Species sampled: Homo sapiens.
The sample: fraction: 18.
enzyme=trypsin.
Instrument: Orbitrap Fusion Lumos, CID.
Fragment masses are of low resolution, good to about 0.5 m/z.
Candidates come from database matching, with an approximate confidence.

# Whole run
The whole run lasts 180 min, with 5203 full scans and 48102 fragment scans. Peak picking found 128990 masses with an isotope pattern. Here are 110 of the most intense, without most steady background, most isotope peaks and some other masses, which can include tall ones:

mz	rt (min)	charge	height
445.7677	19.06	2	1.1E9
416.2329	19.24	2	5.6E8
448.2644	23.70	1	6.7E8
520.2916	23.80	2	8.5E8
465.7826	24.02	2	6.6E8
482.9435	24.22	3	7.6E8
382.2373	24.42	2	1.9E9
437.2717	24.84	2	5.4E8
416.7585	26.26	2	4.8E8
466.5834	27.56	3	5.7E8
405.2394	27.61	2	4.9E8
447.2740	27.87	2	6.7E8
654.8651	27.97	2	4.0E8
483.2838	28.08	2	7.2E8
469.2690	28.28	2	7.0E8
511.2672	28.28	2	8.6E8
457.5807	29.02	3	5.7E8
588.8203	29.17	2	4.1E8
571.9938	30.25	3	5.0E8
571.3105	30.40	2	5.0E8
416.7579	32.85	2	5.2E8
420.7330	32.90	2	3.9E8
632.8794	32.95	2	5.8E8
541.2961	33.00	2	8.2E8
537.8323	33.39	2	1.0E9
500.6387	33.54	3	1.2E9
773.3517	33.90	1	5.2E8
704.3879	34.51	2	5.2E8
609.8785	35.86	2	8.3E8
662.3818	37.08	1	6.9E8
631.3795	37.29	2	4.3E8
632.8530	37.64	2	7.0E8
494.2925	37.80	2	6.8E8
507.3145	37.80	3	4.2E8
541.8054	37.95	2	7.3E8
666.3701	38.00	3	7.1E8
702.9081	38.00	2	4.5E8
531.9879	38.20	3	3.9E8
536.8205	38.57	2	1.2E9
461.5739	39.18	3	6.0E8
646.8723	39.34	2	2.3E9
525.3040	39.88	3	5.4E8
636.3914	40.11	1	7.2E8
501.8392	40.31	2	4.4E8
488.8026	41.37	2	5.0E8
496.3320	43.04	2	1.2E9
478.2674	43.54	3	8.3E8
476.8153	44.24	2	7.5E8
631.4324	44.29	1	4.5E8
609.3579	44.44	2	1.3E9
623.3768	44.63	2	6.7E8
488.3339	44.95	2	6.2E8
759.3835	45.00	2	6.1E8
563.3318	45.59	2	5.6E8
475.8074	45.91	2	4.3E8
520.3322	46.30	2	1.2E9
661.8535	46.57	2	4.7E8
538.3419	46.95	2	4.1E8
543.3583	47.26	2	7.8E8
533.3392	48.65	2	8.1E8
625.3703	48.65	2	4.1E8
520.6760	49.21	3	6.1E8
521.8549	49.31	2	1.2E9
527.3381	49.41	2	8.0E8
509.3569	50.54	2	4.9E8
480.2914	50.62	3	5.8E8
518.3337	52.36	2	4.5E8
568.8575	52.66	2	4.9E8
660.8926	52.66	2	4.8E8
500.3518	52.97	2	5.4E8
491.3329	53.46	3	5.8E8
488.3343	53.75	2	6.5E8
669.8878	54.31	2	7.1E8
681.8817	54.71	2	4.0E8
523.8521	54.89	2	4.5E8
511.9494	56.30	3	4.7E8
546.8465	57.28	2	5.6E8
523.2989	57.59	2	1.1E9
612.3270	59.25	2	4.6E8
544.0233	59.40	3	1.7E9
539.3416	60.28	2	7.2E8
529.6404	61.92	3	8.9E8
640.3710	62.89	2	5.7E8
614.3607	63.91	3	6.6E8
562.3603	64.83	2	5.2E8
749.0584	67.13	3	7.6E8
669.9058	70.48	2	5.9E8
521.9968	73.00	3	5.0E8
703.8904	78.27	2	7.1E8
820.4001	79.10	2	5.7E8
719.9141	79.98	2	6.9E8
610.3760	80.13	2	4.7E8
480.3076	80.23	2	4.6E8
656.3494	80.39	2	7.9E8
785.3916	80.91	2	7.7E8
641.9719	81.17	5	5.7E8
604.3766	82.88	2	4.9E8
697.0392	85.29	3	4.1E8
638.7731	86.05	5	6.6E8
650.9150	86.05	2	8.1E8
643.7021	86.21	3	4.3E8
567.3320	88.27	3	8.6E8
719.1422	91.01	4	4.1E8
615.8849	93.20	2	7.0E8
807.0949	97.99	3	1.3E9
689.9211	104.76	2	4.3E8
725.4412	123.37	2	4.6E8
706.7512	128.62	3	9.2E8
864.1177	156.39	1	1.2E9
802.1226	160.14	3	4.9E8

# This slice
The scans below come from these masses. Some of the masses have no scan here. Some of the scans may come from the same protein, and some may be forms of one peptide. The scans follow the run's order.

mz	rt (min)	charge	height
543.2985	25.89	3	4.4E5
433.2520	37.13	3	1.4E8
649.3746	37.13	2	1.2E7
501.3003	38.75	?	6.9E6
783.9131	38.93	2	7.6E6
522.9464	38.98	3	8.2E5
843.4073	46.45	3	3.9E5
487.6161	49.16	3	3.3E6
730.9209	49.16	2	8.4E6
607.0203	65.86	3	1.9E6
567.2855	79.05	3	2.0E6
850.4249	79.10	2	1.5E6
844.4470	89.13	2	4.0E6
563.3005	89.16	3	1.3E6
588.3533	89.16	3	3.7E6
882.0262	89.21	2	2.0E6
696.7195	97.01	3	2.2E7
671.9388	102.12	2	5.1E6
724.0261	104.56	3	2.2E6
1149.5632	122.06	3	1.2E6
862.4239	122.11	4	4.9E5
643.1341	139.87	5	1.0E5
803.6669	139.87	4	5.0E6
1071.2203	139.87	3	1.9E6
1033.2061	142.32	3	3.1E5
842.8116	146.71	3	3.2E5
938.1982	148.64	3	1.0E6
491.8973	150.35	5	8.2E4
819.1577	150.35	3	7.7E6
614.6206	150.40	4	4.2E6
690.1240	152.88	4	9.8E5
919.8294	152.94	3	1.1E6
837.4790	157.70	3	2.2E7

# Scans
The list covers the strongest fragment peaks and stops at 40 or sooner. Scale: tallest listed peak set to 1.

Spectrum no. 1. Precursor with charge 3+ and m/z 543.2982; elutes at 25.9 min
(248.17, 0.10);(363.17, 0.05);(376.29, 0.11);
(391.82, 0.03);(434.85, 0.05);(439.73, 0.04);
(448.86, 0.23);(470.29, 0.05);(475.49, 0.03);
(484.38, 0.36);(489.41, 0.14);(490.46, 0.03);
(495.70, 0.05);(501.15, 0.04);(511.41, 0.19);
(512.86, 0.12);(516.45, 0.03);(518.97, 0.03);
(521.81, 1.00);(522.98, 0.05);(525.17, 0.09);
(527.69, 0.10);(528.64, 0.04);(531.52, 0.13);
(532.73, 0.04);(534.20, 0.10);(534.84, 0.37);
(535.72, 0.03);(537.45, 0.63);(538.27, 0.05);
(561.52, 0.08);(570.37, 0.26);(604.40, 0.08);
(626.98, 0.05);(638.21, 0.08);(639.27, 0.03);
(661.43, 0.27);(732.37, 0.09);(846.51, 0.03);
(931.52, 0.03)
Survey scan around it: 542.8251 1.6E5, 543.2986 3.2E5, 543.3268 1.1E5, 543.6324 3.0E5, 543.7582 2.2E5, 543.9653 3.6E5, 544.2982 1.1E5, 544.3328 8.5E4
Best hit: (tmt)-SPSHSGNAGDLK(tmt) (confident)
Labelled peaks: parent-H2O 3+ at 537.45 | b8 2+ at 484.38 | y4 at 661.43 | b10 2+ at 570.37 | b7 2+ at 448.86 | y2 at 489.41 | b9 2+ at 512.86 | y1 at 376.29 | y5 at 732.37 | b4 at 638.21 | y3 at 604.40 | b11 2+ at 626.98 | b5 2+ at 363.17 | y8 2+ at 495.70 | b3 at 501.15 | b7-H2O 2+ at 439.73 | y6 at 846.51 | b6 2+ at 391.82 | y2 M+1 at 490.46 | b4 M+1 at 639.27

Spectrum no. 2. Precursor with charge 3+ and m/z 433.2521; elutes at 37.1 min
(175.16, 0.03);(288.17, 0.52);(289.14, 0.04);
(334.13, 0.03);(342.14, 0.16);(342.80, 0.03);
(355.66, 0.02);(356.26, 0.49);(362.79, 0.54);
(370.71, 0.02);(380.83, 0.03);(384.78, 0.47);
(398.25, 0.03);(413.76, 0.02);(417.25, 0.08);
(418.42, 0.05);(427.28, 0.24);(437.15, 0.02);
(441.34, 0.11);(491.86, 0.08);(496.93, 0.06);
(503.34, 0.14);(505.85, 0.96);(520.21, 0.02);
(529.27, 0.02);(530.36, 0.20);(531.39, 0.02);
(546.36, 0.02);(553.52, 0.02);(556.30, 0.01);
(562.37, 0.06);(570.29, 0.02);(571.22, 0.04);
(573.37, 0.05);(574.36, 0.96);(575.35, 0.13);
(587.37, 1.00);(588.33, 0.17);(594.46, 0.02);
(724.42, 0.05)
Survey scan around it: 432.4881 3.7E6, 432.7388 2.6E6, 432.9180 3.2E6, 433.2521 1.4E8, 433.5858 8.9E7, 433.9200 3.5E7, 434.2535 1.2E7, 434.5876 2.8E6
Best hit: (tmt)-TTAAHGLELR (confident)
Labelled peaks: y5 at 587.37 | b4 at 574.36 | b8 2+ at 505.85 | y6 2+ at 362.79 | y2 at 288.17 | b5 2+ at 356.26 | b6 2+ at 384.78 | parent-H2O 3+ at 427.28 | y4 at 530.36 | y5 M+1 at 588.33 | b3 at 503.34 | b4 M+1 at 575.35 | b7 2+ at 441.34 | y3 at 417.25 | b9 2+ at 562.37 | b8-H2O 2+ at 496.93 | y6 at 724.42 | y1 at 175.16 | y7 2+ at 398.25 | a4 at 546.36 | y4 M+1 at 531.39

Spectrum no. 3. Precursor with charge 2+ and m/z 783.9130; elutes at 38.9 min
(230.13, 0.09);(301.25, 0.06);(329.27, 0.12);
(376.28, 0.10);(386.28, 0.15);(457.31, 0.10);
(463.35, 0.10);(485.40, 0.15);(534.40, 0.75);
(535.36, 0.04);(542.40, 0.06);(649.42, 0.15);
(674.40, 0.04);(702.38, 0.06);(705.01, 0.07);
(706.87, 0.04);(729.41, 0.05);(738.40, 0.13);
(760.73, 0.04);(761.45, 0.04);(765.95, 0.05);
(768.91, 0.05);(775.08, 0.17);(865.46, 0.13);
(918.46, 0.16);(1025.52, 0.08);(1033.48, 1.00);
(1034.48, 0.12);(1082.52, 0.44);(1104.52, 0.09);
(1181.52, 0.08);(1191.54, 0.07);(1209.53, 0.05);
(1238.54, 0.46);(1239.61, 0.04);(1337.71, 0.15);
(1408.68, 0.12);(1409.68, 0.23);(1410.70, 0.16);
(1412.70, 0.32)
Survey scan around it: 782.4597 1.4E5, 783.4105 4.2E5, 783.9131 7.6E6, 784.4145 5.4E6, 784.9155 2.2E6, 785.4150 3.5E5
Best hit: (tmt)-VGVGC(cam)SEDASK(tmt) (confident)
Labelled peaks: b8 at 1033.48 | y3 at 534.40 | y10 at 1238.54 | y8 at 1082.52 | parent-H2O 2+ at 775.08 | b7 at 918.46 | b2 at 386.28 | y4 at 649.42 | b3 at 485.40 | y6 at 865.46 | b8 M+1 at 1034.48 | b1 at 329.27 | y1 at 376.28 | y2 at 463.35 | a3 at 457.31 | b9 at 1104.52 | y7 at 1025.52 | y9 at 1181.52 | b10 at 1191.54 | b5 at 702.38 | b4 at 542.40 | a1 at 301.25 | a5 at 674.40 | y10 M+1 at 1239.61 | y3 M+1 at 535.36

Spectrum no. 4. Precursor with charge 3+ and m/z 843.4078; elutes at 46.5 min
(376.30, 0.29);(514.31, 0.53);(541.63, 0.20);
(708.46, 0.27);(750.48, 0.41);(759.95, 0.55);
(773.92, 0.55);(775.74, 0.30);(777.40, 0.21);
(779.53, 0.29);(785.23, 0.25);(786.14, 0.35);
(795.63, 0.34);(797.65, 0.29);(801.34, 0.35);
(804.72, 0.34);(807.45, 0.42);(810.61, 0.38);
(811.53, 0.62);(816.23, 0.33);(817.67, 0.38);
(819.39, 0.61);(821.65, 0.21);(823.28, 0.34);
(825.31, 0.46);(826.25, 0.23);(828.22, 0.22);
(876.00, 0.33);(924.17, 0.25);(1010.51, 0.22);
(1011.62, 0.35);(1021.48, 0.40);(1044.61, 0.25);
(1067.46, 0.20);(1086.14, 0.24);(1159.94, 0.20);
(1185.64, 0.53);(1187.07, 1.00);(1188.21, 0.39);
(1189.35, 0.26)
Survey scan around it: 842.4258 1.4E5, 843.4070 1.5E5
Best hit: (tmt)-QEC(cam)NC(cam)RPQESPYVSGMK(tmt) (fairly confident)
Labelled peaks: b10 2+ at 759.95 | y5 at 750.48 | y15 2+ at 1021.48 | b15 2+ at 1011.62 | y12 2+ at 804.72 | y1 at 376.30 | y16 2+ at 1086.14 | y7 at 1010.51

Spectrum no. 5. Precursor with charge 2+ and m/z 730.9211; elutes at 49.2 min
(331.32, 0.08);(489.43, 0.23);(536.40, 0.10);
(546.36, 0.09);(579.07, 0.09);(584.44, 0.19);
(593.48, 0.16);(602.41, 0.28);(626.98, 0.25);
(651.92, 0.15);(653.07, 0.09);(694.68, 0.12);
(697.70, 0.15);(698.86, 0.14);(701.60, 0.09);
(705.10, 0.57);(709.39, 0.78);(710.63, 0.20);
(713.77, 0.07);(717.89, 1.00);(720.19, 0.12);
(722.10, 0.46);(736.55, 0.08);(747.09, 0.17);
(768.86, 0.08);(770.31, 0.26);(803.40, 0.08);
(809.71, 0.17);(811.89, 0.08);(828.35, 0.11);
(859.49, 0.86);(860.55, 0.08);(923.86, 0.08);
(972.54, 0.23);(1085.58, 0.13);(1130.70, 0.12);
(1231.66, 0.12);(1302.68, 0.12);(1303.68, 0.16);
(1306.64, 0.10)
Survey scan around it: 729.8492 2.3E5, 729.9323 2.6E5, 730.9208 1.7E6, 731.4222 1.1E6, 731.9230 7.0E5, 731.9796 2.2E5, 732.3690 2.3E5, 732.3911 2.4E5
Best hit: (tmt)-TASLPEAGEK(tmt) (confident)
Labelled peaks: y6 at 859.49 | parent-H2O 2+ at 722.10 | b4 at 602.41 | y7 at 972.54 | b3 at 489.43 | b4-H2O at 584.44 | b9 at 1085.58 | y9 at 1130.70 | b6 at 828.35 | b1 at 331.32 | y6 M+1 at 860.55

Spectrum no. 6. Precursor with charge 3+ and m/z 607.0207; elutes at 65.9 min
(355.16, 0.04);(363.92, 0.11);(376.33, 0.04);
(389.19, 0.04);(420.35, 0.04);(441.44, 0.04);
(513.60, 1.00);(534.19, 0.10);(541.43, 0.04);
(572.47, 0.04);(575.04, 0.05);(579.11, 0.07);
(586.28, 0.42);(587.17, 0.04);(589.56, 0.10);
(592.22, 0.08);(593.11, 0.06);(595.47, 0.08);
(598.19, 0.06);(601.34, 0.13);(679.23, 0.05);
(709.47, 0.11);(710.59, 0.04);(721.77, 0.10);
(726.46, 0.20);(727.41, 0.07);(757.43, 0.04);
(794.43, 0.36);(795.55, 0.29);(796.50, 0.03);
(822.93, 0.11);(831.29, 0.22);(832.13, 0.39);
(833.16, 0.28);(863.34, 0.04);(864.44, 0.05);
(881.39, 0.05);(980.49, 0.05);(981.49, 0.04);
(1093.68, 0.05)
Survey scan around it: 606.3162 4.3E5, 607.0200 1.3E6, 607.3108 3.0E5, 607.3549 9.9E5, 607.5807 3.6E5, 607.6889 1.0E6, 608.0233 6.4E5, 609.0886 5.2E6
Best hit: (tmt)-FSNTDSVLPPK(tmt)R (confident)
Labelled peaks: y7 2+ at 513.60 | b5 at 794.43 | y4 at 726.46 | parent-H2O 3+ at 601.34 | b11 2+ at 822.93 | y4-NH3 at 709.47 | y4 2+ at 363.92 | y11 2+ at 721.77 | y4 M+1 at 727.41 | b6 at 881.39 | b7 at 980.49 | b8 at 1093.68 | b6-NH3 at 864.44 | b4 at 679.23 | y5 2+ at 420.35 | b7 M+1 at 981.49 | y4-NH3 M+1 at 710.59 | b6 2+ at 441.44

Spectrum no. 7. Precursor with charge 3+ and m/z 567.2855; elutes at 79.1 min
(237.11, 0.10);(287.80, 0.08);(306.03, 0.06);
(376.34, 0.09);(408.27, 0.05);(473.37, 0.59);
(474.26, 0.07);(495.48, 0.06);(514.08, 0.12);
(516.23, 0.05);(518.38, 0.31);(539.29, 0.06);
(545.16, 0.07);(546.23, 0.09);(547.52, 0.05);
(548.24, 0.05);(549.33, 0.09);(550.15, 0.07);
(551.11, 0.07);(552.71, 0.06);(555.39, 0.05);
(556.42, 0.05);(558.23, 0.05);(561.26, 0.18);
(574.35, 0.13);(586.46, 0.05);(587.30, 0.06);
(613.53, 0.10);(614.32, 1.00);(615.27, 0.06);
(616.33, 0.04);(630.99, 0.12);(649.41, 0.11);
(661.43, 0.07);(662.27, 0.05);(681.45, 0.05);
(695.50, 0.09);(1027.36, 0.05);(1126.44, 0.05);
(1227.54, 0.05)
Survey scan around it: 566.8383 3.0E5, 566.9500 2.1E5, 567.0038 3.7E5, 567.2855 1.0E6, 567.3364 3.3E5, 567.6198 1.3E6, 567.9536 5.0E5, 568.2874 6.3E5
Best hit: (tmt)-MDDFEC(cam)VTPK(tmt) (confident)
Labelled peaks: b8 2+ at 614.32 | y2 at 473.37 | parent-H2O 3+ at 561.26 | y3 at 574.35 | b6 2+ at 514.08 | y2 2+ at 237.11 | y7-H2O 2+ at 546.23 | y1 at 376.34 | y3 2+ at 287.80 | y9-H2O 2+ at 661.43 | y2 M+1 at 474.26 | y3-H2O at 556.42 | b7 at 1126.44 | b6 at 1027.36 | b8 at 1227.54 | y5-H2O 2+ at 408.27

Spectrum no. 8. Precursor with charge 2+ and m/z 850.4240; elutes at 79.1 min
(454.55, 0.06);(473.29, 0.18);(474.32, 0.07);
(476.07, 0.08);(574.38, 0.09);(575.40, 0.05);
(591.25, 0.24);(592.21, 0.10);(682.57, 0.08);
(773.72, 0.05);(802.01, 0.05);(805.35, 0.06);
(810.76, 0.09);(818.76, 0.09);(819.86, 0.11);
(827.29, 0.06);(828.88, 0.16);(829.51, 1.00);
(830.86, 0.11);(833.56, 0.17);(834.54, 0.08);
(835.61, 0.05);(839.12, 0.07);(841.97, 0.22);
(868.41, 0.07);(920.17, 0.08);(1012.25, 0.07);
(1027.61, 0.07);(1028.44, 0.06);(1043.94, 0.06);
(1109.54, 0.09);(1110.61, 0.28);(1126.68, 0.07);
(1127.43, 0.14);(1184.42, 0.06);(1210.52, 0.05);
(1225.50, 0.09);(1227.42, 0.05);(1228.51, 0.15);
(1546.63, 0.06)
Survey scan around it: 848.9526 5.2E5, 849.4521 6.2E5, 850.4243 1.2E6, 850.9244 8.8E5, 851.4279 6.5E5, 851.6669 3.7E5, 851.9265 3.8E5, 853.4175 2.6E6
The same neutral mass as scan 7, at another charge and at about the same time. Recurring here: that scan's b8, y2 and y3.
Best hit: (tmt)-MDDFEC(cam)VTPK(tmt) (confident)
Labelled peaks: b3 at 591.25 | y2 at 473.29 | y5 at 833.56 | b3 M+1 at 592.21 | y7 at 1109.54 | y3 at 574.38 | y5 M+1 at 834.54 | b2 at 476.07 | y2 M+1 at 474.32 | b8 at 1227.42 | b8-NH3 at 1210.52

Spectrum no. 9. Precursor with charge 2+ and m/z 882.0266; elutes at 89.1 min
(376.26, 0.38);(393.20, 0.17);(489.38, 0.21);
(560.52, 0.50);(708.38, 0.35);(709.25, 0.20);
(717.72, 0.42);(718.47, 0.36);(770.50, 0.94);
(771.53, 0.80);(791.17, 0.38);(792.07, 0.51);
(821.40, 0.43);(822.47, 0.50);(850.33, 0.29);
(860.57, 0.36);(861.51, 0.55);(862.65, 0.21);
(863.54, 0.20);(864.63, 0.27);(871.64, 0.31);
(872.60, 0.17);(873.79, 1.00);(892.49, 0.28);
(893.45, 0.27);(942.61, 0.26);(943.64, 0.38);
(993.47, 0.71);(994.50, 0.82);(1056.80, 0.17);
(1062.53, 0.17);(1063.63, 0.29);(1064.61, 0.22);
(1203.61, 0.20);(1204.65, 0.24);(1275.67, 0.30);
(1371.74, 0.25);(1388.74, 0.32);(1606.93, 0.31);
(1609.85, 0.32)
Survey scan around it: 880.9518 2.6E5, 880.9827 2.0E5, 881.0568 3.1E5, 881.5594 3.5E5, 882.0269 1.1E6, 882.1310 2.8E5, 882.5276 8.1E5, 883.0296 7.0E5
Best hit: (tmt)-YNSNLATPIAIK(tmt) (confident)
Labelled peaks: y5 at 770.50 | b7 at 993.47 | y3 at 560.52 | b5 at 821.40 | y1 at 376.26 | b4 at 708.38 | y6 at 871.64 | b6 at 892.49 | y7 at 942.61 | y2 at 489.38 | b9 at 1203.61 | b4 M+1 at 709.25 | y6 M+1 at 872.60 | a8 at 1062.53 | b1 at 393.20

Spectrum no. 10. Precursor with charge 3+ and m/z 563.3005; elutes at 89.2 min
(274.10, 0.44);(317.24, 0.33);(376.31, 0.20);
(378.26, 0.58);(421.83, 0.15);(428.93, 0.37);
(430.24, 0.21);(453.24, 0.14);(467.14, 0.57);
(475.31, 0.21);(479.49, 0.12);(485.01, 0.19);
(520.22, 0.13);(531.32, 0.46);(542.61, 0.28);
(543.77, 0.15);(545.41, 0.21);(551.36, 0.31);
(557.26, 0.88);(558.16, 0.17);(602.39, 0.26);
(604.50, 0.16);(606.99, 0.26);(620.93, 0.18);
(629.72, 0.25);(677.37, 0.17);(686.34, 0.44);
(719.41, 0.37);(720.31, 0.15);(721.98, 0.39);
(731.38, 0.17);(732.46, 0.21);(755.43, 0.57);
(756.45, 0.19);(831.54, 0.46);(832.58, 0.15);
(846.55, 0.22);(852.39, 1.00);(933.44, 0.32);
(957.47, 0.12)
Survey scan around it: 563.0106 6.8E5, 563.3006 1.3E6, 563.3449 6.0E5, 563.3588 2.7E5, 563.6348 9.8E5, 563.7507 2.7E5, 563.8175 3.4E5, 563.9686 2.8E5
Best hit: (tmt)-AIGMEDSPDLLAAR (confident)
Labelled peaks: parent-H2O 3+ at 557.26 | y7 2+ at 378.26 | y7 at 755.43 | b7 2+ at 467.14 | b11 2+ at 686.34 | b12 2+ at 721.98 | y3 at 317.24 | b7 at 933.44 | b4 at 602.39 | b6 at 846.55 | y4 at 430.24 | y7 M+1 at 756.45 | b10-H2O 2+ at 620.93 | b11-H2O 2+ at 677.37 | b5 at 731.38 | y8 2+ at 421.83 | b3-H2O at 453.24 | y9 2+ at 479.49 | y9 at 957.47

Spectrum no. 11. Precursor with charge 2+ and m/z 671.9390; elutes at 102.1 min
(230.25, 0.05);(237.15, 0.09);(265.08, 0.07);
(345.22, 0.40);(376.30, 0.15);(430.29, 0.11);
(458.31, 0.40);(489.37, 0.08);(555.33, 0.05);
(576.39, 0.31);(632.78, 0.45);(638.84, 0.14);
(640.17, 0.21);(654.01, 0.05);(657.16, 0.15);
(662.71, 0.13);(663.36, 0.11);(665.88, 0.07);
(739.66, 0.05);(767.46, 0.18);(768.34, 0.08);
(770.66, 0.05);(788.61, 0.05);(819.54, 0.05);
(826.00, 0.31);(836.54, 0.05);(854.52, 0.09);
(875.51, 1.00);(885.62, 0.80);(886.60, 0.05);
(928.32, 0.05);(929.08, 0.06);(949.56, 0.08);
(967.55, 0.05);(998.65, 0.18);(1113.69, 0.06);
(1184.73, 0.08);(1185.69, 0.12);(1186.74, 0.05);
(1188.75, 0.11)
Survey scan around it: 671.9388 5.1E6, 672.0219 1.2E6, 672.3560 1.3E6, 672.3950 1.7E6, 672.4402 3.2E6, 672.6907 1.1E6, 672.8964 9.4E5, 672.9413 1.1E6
Best hit: (tmt)-DLPLVSIK(tmt) (confident)
Labelled peaks: y6 at 885.62 | b1 at 345.22 | b2 at 458.31 | y3 at 576.39 | b5 at 767.46 | y7 at 998.65 | y1 at 376.30 | parent-H2O 2+ at 662.71 | a2 at 430.29 | b6 at 854.52 | b7-H2O at 949.56 | y2 at 489.37 | b5 M+1 at 768.34 | b7 at 967.55 | y5 at 788.61 | y6 M+1 at 886.60 | b6-H2O at 836.54 | y5-H2O at 770.66 | b3 at 555.33

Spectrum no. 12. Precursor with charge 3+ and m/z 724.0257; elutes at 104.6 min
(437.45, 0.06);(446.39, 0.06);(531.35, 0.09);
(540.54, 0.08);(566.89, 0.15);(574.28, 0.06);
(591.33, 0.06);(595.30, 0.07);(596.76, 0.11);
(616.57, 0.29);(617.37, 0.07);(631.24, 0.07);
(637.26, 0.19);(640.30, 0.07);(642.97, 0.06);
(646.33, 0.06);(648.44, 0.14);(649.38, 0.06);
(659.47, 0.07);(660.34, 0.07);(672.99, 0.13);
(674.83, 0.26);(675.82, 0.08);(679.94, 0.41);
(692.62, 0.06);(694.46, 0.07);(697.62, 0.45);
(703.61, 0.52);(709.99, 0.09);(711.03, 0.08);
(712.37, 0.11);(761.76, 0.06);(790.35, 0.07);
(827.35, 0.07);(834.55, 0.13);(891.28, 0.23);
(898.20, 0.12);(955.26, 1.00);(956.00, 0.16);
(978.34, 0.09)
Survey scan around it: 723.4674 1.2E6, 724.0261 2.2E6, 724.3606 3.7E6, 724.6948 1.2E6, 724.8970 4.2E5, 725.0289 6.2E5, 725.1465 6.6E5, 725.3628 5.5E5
Best hit: (tmt)-IC(cam)DQISDAVLDAHLQQD (leaning)
Labelled peaks: b15 2+ at 955.26 | b9 2+ at 616.57 | b14 2+ at 891.28 | b8 2+ at 566.89 | y15 2+ or b13 2+ at 834.55 | b10 2+ at 672.99 | b7 2+ at 531.35 | y5 at 640.30

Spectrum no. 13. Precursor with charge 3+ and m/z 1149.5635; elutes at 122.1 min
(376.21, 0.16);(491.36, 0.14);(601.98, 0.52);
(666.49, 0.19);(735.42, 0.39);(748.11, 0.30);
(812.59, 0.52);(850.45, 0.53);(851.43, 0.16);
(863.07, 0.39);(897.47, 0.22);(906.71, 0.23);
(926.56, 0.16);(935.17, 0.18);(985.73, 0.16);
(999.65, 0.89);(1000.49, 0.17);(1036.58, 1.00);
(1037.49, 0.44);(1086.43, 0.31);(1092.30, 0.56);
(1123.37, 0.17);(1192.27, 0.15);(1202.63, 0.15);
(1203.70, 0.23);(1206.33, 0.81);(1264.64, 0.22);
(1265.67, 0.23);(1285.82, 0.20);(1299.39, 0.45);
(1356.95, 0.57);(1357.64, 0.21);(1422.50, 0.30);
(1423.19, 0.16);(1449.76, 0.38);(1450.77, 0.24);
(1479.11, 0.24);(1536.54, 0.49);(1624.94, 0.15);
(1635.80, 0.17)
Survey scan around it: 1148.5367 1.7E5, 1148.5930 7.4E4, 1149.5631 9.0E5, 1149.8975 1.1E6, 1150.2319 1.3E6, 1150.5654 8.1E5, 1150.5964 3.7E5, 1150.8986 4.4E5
Best hit: (tmt)-LK(tmt)EEEDEYETSGEGQDIWDMLDK(tmt) (confident)
Labelled peaks: y6 at 1036.58 | b13 2+ at 999.65 | b17 2+ at 1206.33 | b19 2+ at 1356.95 | b15 2+ at 1092.30 | y5 at 850.45 | b6 2+ at 601.98 | b9 2+ at 812.59 | b22 2+ at 1536.54 | b18 2+ at 1299.39 | y6 M+1 at 1037.49 | b10 2+ at 863.07 | y4 at 735.42 | y10 at 1449.76 | b20 2+ at 1422.50 | b8 2+ at 748.11 | b21 2+ at 1479.11 | y10 M+1 at 1450.77 | b11 2+ at 906.71 | b11-H2O 2+ at 897.47 | y8 at 1264.64 | b7 2+ at 666.49 | b12 2+ at 935.17 | y17 2+ at 1123.37 | y12 at 1635.80 | y5 M+1 at 851.43 | y1 at 376.21 | b6 at 1202.63 | y2 at 491.36

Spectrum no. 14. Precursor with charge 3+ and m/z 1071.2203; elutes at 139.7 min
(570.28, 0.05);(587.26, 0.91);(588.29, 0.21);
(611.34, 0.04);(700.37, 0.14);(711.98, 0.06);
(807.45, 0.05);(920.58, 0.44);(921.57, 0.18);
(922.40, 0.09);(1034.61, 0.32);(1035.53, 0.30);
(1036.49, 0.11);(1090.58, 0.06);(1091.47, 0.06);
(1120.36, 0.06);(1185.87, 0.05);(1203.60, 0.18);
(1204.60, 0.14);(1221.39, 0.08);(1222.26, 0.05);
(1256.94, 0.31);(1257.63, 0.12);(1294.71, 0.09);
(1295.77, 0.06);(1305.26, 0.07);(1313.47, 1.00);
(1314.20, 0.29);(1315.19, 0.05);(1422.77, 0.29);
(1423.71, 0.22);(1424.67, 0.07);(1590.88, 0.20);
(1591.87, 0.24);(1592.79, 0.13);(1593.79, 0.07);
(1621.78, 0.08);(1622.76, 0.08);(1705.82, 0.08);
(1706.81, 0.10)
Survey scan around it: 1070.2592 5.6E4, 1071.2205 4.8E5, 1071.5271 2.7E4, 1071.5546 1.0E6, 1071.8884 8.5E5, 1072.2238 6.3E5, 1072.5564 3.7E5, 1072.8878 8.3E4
Best hit: (tmt)-AVPNPVINPYQPAPPSGYFMAAIPQTQN (fairly confident)
Labelled peaks: b23 2+ at 1313.47 | y5 at 587.26 | b7 at 920.58 | b8 at 1034.61 | b22 2+ at 1256.94 | b11 at 1422.77 | b13 M+1 at 1591.87 | b11 M+1 at 1423.71 | y5 M+1 at 588.29 | b13 at 1590.88 | b7 M+1 at 921.57 | y6 at 700.37 | b10 at 1294.71 | b21 2+ at 1221.39 | y15 M+1 at 1622.76 | y15 at 1621.78 | b10 M+1 at 1295.77 | b11 2+ at 711.98 | y5-NH3 at 570.28 | b20 2+ at 1185.87 | b6 at 807.45 | b4 at 611.34

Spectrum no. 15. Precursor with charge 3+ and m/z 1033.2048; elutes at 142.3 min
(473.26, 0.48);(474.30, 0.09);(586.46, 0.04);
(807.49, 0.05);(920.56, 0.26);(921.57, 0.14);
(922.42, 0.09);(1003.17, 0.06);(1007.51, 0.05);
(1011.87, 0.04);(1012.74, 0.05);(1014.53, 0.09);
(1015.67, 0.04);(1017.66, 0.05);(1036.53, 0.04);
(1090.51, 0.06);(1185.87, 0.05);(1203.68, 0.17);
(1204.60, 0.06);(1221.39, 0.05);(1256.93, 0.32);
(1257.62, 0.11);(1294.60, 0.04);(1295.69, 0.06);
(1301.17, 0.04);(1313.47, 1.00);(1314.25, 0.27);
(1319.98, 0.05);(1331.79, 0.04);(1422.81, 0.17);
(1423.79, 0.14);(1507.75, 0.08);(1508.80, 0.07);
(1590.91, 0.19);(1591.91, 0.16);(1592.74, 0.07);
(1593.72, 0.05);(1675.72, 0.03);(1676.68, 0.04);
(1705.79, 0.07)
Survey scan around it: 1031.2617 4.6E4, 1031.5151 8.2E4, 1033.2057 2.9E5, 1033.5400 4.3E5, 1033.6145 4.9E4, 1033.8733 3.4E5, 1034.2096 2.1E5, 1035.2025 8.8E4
Compared with scan 14, the neutral mass is about 114.05 Da lighter. Shared peaks include that scan's b7, b10, b11, b13, b20 2+, b21 2+, b22 2+ and b23 2+. Shifted by that mass: scan 14's y5 to 473.26 (y4 here), y6 to 586.46 (y5 here), y15 to 1507.75 (y14 here).
Best hit: (tmt)-AVPNPVINPYQPAPPSGYFMAAIPQTQ (fairly confident)
Labelled peaks: b23 2+ at 1313.47 | y4 at 473.26 | b22 2+ at 1256.93 | b7 at 920.56 | b13 at 1590.91 | b11 at 1422.81 | b13 M+1 at 1591.91 | b7 M+1 at 921.57 | b11 M+1 at 1423.79 | y4 M+1 at 474.30 | y14 at 1507.75 | y14 M+1 at 1508.80 | y12-H2O at 1295.69 | b8-NH3 at 1017.66 | b20 2+ at 1185.87 | b6 at 807.49 | b21 2+ at 1221.39 | b10 at 1294.60 | y16 M+1 at 1676.68 | y5 at 586.46 | y16 at 1675.72

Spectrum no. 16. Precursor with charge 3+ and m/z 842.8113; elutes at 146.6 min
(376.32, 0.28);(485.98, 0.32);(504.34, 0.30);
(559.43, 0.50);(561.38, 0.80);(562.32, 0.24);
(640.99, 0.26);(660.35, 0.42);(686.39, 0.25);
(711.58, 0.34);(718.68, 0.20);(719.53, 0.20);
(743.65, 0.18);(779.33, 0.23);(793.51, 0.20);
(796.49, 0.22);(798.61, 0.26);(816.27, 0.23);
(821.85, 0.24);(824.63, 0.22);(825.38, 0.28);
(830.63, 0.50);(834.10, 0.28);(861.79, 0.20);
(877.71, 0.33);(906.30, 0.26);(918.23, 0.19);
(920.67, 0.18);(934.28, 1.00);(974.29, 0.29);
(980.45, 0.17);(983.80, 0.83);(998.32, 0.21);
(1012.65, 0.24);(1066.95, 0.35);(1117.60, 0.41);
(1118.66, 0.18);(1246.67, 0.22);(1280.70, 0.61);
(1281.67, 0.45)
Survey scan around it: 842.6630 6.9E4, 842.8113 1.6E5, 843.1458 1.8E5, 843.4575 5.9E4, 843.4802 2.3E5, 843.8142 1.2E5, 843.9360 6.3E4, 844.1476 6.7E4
Best hit: (tmt)-LQAPM(ox)ALFYPATFGIVGQK(tmt) (fairly confident)
Labelled peaks: b15 2+ at 934.28 | b16 2+ at 983.80 | y3 at 561.38 | b9 at 1280.70 | y6 at 830.63 | b8 2+ at 559.43 | b9 M+1 at 1281.67 | y4 at 660.35 | b8 at 1117.60 | b14 2+ at 877.71 | b7 2+ at 485.98 | y2 at 504.34 | y1 at 376.32 | b9 2+ at 640.99 | y3 M+1 at 562.32 | y12 2+ at 779.33 | y10 at 1246.67 | b8 M+1 at 1118.66

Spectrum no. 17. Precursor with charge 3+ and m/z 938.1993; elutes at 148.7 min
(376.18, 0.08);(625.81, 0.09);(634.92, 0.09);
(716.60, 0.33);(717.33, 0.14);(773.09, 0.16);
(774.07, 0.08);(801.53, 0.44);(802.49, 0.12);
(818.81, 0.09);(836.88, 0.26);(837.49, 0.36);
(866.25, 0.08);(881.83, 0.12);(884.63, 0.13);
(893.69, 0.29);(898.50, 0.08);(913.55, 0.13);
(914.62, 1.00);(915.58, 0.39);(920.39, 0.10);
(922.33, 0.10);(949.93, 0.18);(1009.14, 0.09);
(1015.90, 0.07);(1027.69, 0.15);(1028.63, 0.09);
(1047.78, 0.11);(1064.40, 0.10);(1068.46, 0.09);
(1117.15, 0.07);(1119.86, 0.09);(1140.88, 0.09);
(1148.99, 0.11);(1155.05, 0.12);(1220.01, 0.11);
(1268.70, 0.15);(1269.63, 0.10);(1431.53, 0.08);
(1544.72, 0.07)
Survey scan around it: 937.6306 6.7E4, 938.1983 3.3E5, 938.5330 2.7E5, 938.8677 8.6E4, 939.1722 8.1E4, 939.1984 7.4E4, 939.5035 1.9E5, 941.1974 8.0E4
Best hit: (tmt)-VLGGDGPDQSIYIGAIIPLGAAEK(tmt) (fairly confident)
Labelled peaks: y7 at 914.62 | b14 2+ at 801.53 | y7 M+1 at 915.58 | b12 2+ at 716.60 | b16 2+ at 893.69 | b15 2+ at 836.88 | b17 2+ at 949.93 | b13 2+ or y13 2+ at 773.09 | b11 or y11 at 1268.70 | y8 at 1027.69 | b16-H2O 2+ at 884.63 | b22 2+ at 1155.05 | y8 M+1 at 1028.63 | y11 2+ or b11 2+ at 634.92 | b9 at 1068.46 | y9 at 1140.88 | y1 at 376.18 | b12 at 1431.53 | b13 at 1544.72

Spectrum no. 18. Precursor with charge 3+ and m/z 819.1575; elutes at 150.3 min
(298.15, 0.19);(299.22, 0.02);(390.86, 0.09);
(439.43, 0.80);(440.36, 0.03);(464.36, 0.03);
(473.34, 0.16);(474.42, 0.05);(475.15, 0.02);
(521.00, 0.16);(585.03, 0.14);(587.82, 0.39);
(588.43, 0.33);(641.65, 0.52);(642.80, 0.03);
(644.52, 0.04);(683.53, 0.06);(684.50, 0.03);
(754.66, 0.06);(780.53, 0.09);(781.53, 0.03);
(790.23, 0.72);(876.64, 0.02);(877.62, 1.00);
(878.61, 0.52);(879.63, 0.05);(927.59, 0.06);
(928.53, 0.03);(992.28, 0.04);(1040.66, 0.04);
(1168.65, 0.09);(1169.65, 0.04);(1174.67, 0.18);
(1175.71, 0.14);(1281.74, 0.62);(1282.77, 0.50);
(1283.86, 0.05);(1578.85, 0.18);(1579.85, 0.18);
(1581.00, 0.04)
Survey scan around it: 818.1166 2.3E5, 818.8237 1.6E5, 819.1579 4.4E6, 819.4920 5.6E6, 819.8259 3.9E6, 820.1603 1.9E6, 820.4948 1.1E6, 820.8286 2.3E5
Best hit: (tmt)-LLDLENIQIPEAPPPIPK(tmt) (confident)
Labelled peaks: y6 at 877.62 | y6 2+ at 439.43 | b12 2+ at 790.23 | b9 at 1281.74 | y6 M+1 at 878.61 | b9 2+ at 641.65 | b9 M+1 at 1282.77 | y9 2+ at 587.82 | y9 at 1174.67 | b12 M+1 at 1579.85 | b12 at 1578.85 | y2 at 473.34 | b7 2+ at 521.00 | b8 2+ at 585.03 | y9 M+1 at 1175.71 | y5 2+ at 390.86 | y5 at 780.53 | b8 at 1168.65 | b6 at 927.59 | y4 at 683.53 | b11 2+ at 754.66 | y2 M+1 at 474.42 | y10 2+ at 644.52 | b8 M+1 at 1169.65 | b7 at 1040.66 | y5 M+1 at 781.53 | b6 2+ at 464.36 | b4 at 684.50 | b6 M+1 at 928.53

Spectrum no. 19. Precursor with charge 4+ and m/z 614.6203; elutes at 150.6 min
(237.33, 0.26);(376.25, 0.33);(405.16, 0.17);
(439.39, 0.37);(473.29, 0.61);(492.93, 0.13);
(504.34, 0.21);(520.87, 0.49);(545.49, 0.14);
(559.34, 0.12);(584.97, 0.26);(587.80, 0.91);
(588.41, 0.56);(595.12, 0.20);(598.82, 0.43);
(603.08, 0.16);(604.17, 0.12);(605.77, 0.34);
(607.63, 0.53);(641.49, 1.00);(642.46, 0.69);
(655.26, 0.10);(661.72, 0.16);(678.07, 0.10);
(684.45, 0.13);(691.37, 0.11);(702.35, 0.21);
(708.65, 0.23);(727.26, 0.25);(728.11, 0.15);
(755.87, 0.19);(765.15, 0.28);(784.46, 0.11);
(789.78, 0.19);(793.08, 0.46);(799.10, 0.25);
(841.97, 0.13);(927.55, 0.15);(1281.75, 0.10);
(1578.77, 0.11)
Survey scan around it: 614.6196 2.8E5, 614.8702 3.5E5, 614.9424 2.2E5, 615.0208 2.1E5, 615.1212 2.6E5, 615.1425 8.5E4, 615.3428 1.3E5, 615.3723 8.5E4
The same neutral mass as scan 18, at another charge and at about the same time. Recurring here: scan 18's b8 2+, b9, b9 2+, b12, b12 2+, y2, y6 2+ and y9 2+.
Best hit: (tmt)-LLDLENIQIPEAPPPIPK(tmt) (fairly confident)
Labelled peaks: b9 2+ at 641.49 | y9 2+ at 587.80 | y2 at 473.29 | b7 2+ at 520.87 | y6 2+ at 439.39 | y1 at 376.25 | y12 2+ at 765.15 | b8 2+ at 584.97 | y2 2+ at 237.33 | y11 2+ at 708.65 | y12-H2O 2+ at 755.87 | b12 2+ at 789.78 | b6 at 927.55 | b4 at 684.45 | b12 at 1578.77 | b9 at 1281.75

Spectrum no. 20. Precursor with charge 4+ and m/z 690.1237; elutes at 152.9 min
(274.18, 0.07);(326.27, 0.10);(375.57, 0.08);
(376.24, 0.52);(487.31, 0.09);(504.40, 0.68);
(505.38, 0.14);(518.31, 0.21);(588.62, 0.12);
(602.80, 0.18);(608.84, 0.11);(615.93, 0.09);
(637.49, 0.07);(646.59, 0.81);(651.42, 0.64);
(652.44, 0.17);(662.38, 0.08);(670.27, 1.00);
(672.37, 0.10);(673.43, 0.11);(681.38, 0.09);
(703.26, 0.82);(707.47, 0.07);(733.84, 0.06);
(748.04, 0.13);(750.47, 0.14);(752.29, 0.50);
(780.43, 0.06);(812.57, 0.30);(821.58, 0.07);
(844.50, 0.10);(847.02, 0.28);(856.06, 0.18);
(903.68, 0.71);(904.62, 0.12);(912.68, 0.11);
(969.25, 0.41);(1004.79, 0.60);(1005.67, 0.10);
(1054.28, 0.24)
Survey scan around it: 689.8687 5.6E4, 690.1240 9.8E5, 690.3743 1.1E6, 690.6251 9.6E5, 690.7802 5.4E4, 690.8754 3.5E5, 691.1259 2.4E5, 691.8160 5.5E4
Best hit: (tmt)-ISSPTETERC(triox)IESLIAVFQK(tmt) (fairly confident)
Labelled peaks: b14-H2O 2+ at 903.68 | y2 at 504.40 | y3 at 651.42 | b16 2+ at 1004.79 | y1 at 376.24 | b15 2+ at 969.25 | b12 2+ at 812.57 | b13-H2O 2+ at 847.02 | b17 2+ at 1054.28 | b13 2+ at 856.06 | y3 M+1 at 652.44 | y4 at 750.47 | y2 M+1 at 505.38 | b11 2+ or y17 3+ at 748.04 | b14 2+ at 912.68 | b6 at 844.50 | y3 2+ at 326.27 | y2-NH3 at 487.31 | b9 2+ at 615.93 | y5 at 821.58

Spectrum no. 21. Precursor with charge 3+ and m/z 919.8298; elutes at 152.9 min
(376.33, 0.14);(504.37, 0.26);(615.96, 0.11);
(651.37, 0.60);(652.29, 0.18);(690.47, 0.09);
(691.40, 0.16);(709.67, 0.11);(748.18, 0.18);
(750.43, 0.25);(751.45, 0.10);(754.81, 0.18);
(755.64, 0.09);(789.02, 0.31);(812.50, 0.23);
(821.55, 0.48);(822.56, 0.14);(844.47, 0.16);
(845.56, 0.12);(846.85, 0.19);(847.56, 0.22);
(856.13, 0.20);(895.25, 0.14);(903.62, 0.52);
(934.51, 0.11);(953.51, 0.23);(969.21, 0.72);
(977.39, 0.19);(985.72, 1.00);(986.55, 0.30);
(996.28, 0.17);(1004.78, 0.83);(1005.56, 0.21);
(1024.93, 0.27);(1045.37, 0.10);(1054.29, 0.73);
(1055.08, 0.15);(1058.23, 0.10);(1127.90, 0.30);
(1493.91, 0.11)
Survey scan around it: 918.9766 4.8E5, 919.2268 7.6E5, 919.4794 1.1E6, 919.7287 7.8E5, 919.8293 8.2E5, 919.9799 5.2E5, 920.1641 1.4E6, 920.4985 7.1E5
Same neutral mass as scan 20, in a different charge state and at about the same time. The peaks in common include scan 20's b15 2+, b16 2+, b17 2+, y1, y2, y3, y4 and y5.
Best hit: (tmt)-ISSPTETERC(triox)IESLIAVFQK(tmt) (fairly confident)
Labelled peaks: b16 2+ at 1004.78 | b17 2+ at 1054.29 | b15 2+ at 969.21 | y3 at 651.37 | b14-H2O 2+ at 903.62 | y5 at 821.55 | b18 2+ at 1127.90 | y2 at 504.37 | y4 at 750.43 | b12 2+ at 812.50 | b13 2+ at 856.13 | b13-H2O 2+ at 846.85 | b11 2+ or y17 3+ at 748.18 | y3 M+1 at 652.29 | b6 at 844.47 | b10 2+ at 691.40 | y5 M+1 at 822.56 | y1 at 376.33 | b9 2+ at 615.96 | y6 at 934.51 | y4 M+1 at 751.45

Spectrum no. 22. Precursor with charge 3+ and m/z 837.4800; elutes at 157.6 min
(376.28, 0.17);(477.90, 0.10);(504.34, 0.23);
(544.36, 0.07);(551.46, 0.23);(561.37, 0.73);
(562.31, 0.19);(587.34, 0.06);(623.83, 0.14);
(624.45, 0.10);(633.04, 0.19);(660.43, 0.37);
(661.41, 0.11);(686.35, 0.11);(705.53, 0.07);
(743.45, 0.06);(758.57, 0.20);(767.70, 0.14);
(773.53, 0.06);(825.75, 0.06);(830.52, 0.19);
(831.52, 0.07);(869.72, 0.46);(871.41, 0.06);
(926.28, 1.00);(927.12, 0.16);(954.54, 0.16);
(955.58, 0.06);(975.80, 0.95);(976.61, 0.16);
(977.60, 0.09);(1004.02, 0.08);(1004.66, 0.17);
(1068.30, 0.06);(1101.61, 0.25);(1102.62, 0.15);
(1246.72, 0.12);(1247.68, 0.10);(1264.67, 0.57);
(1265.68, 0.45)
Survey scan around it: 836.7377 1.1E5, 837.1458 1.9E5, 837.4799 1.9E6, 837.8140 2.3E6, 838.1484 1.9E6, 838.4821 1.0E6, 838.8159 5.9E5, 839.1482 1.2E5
Relative to scan 16, the neutral mass is about 15.99 Da lighter. Shared peaks include scan 16's y1, y2, y3, y4, y6 and y10. Moved by the same mass, divided by the ion's charge: that scan's b7 2+ to 477.90, b8 to 1101.61, b8 2+ to 551.46, b9 to 1264.67, b9 2+ to 633.04.
Best hit: (tmt)-LQAPMALFYPATFGIVGQK(tmt) (confident)
Labelled peaks: b15 2+ at 926.28 | b16 2+ at 975.80 | y3 at 561.37 | b9 at 1264.67 | b14 2+ at 869.72 | b9 M+1 at 1265.68 | y4 at 660.43 | b8 at 1101.61 | y2 at 504.34 | b8 2+ at 551.46 | b12-H2O 2+ at 758.57 | b9 2+ at 633.04 | y3 M+1 at 562.31 | y6 at 830.52 | y1 at 376.28 | b7 at 954.54 | b8 M+1 at 1102.62 | y10 2+ or b9-H2O 2+ at 623.83 | b12 2+ at 767.70 | y10 at 1246.72 | y4 M+1 at 661.41 | b7 2+ at 477.90 | y10 M+1 at 1247.68 | y7 at 977.60 | b17 2+ at 1004.02 | y11 2+ at 705.53 | y3-NH3 at 544.36 | y6 M+1 at 831.52 | b7 M+1 at 955.58 | y14 2+ at 871.41 | y5 at 773.53 | b18 2+ at 1068.30

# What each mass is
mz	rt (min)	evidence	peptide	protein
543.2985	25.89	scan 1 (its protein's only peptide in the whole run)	(tmt)-SPSHSGNAGDLK(tmt)	BICC1 (rests on one peptide)
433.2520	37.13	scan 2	(tmt)-TTAAHGLELR	ASNS
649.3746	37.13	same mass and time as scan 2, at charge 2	(tmt)-TTAAHGLELR	ASNS
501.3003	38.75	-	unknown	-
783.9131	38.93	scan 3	(tmt)-VGVGC(cam)SEDASK(tmt)	EXD2
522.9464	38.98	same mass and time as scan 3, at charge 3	(tmt)-VGVGC(cam)SEDASK(tmt)	EXD2
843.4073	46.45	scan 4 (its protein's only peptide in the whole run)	(tmt)-QEC(cam)NC(cam)RPQESPYVSGMK(tmt)	MID2 (rests on one peptide)
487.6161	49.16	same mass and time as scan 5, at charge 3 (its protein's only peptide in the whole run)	(tmt)-TASLPEAGEK(tmt)	IDS (rests on one peptide)
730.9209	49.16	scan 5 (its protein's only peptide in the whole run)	(tmt)-TASLPEAGEK(tmt)	IDS (rests on one peptide)
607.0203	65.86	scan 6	(tmt)-FSNTDSVLPPK(tmt)R	TDP1
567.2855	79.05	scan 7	(tmt)-MDDFEC(cam)VTPK(tmt)	SKA3
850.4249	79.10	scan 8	(tmt)-MDDFEC(cam)VTPK(tmt)	SKA3
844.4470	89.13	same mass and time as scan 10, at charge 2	(tmt)-AIGMEDSPDLLAAR	ASNS
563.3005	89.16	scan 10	(tmt)-AIGMEDSPDLLAAR	ASNS
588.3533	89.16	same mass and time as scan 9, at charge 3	(tmt)-YNSNLATPIAIK(tmt)	SKA3
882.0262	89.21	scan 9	(tmt)-YNSNLATPIAIK(tmt)	SKA3
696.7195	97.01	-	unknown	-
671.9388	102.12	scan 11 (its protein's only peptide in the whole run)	(tmt)-DLPLVSIK(tmt)	CEP78 (rests on one peptide)
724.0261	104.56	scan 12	(tmt)-IC(cam)DQISDAVLDAHLQQD (uncertain)	MAT2A, if the peptide is right
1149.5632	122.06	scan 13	(tmt)-LK(tmt)EEEDEYETSGEGQDIWDMLDK(tmt)	TDP1
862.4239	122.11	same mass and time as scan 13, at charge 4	(tmt)-LK(tmt)EEEDEYETSGEGQDIWDMLDK(tmt)	TDP1
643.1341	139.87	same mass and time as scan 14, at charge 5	(tmt)-AVPNPVINPYQPAPPSGYFMAAIPQTQN	PABPC1
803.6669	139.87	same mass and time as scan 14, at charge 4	(tmt)-AVPNPVINPYQPAPPSGYFMAAIPQTQN	PABPC1
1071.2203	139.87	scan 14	(tmt)-AVPNPVINPYQPAPPSGYFMAAIPQTQN	PABPC1
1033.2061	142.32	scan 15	(tmt)-AVPNPVINPYQPAPPSGYFMAAIPQTQ	PABPC1
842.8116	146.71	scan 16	(tmt)-LQAPM(ox)ALFYPATFGIVGQK(tmt)	ACTR8
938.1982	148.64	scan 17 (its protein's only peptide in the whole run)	(tmt)-VLGGDGPDQSIYIGAIIPLGAAEK(tmt)	MAGI3 (rests on one peptide)
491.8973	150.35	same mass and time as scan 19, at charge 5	(tmt)-LLDLENIQIPEAPPPIPK(tmt)	ELMO2
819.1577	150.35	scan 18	(tmt)-LLDLENIQIPEAPPPIPK(tmt)	ELMO2
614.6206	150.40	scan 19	(tmt)-LLDLENIQIPEAPPPIPK(tmt)	ELMO2
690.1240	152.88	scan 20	(tmt)-ISSPTETERC(triox)IESLIAVFQK(tmt)	S100A11
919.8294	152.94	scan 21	(tmt)-ISSPTETERC(triox)IESLIAVFQK(tmt)	S100A11
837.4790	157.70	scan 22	(tmt)-LQAPMALFYPATFGIVGQK(tmt)	ACTR8

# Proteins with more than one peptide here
- Scans 2 and 10: 2 peptides of Asparagine synthetase [glutamine-hydrolyzing] (ASNS, P08243). These scans cover residues 287-300 and 408-417 of its 561 residues.
- Scans 6 and 13: 2 peptides of Tyrosyl-DNA phosphodiesterase 1 (TDP1, Q9NUW8). These scans cover residues 65-76 and 138-160 of its 608 residues.
- Scans 7, 8 and 9: 2 peptides of Spindle and kinetochore-associated protein 3 (SKA3, Q8IX90). These scans cover residues 210-219 and 378-389 of its 412 residues.
- Scans 14 and 15: 2 peptides of Polyadenylate-binding protein 1 (PABPC1, P11940). These scans cover residues 391-418 of its 636 residues.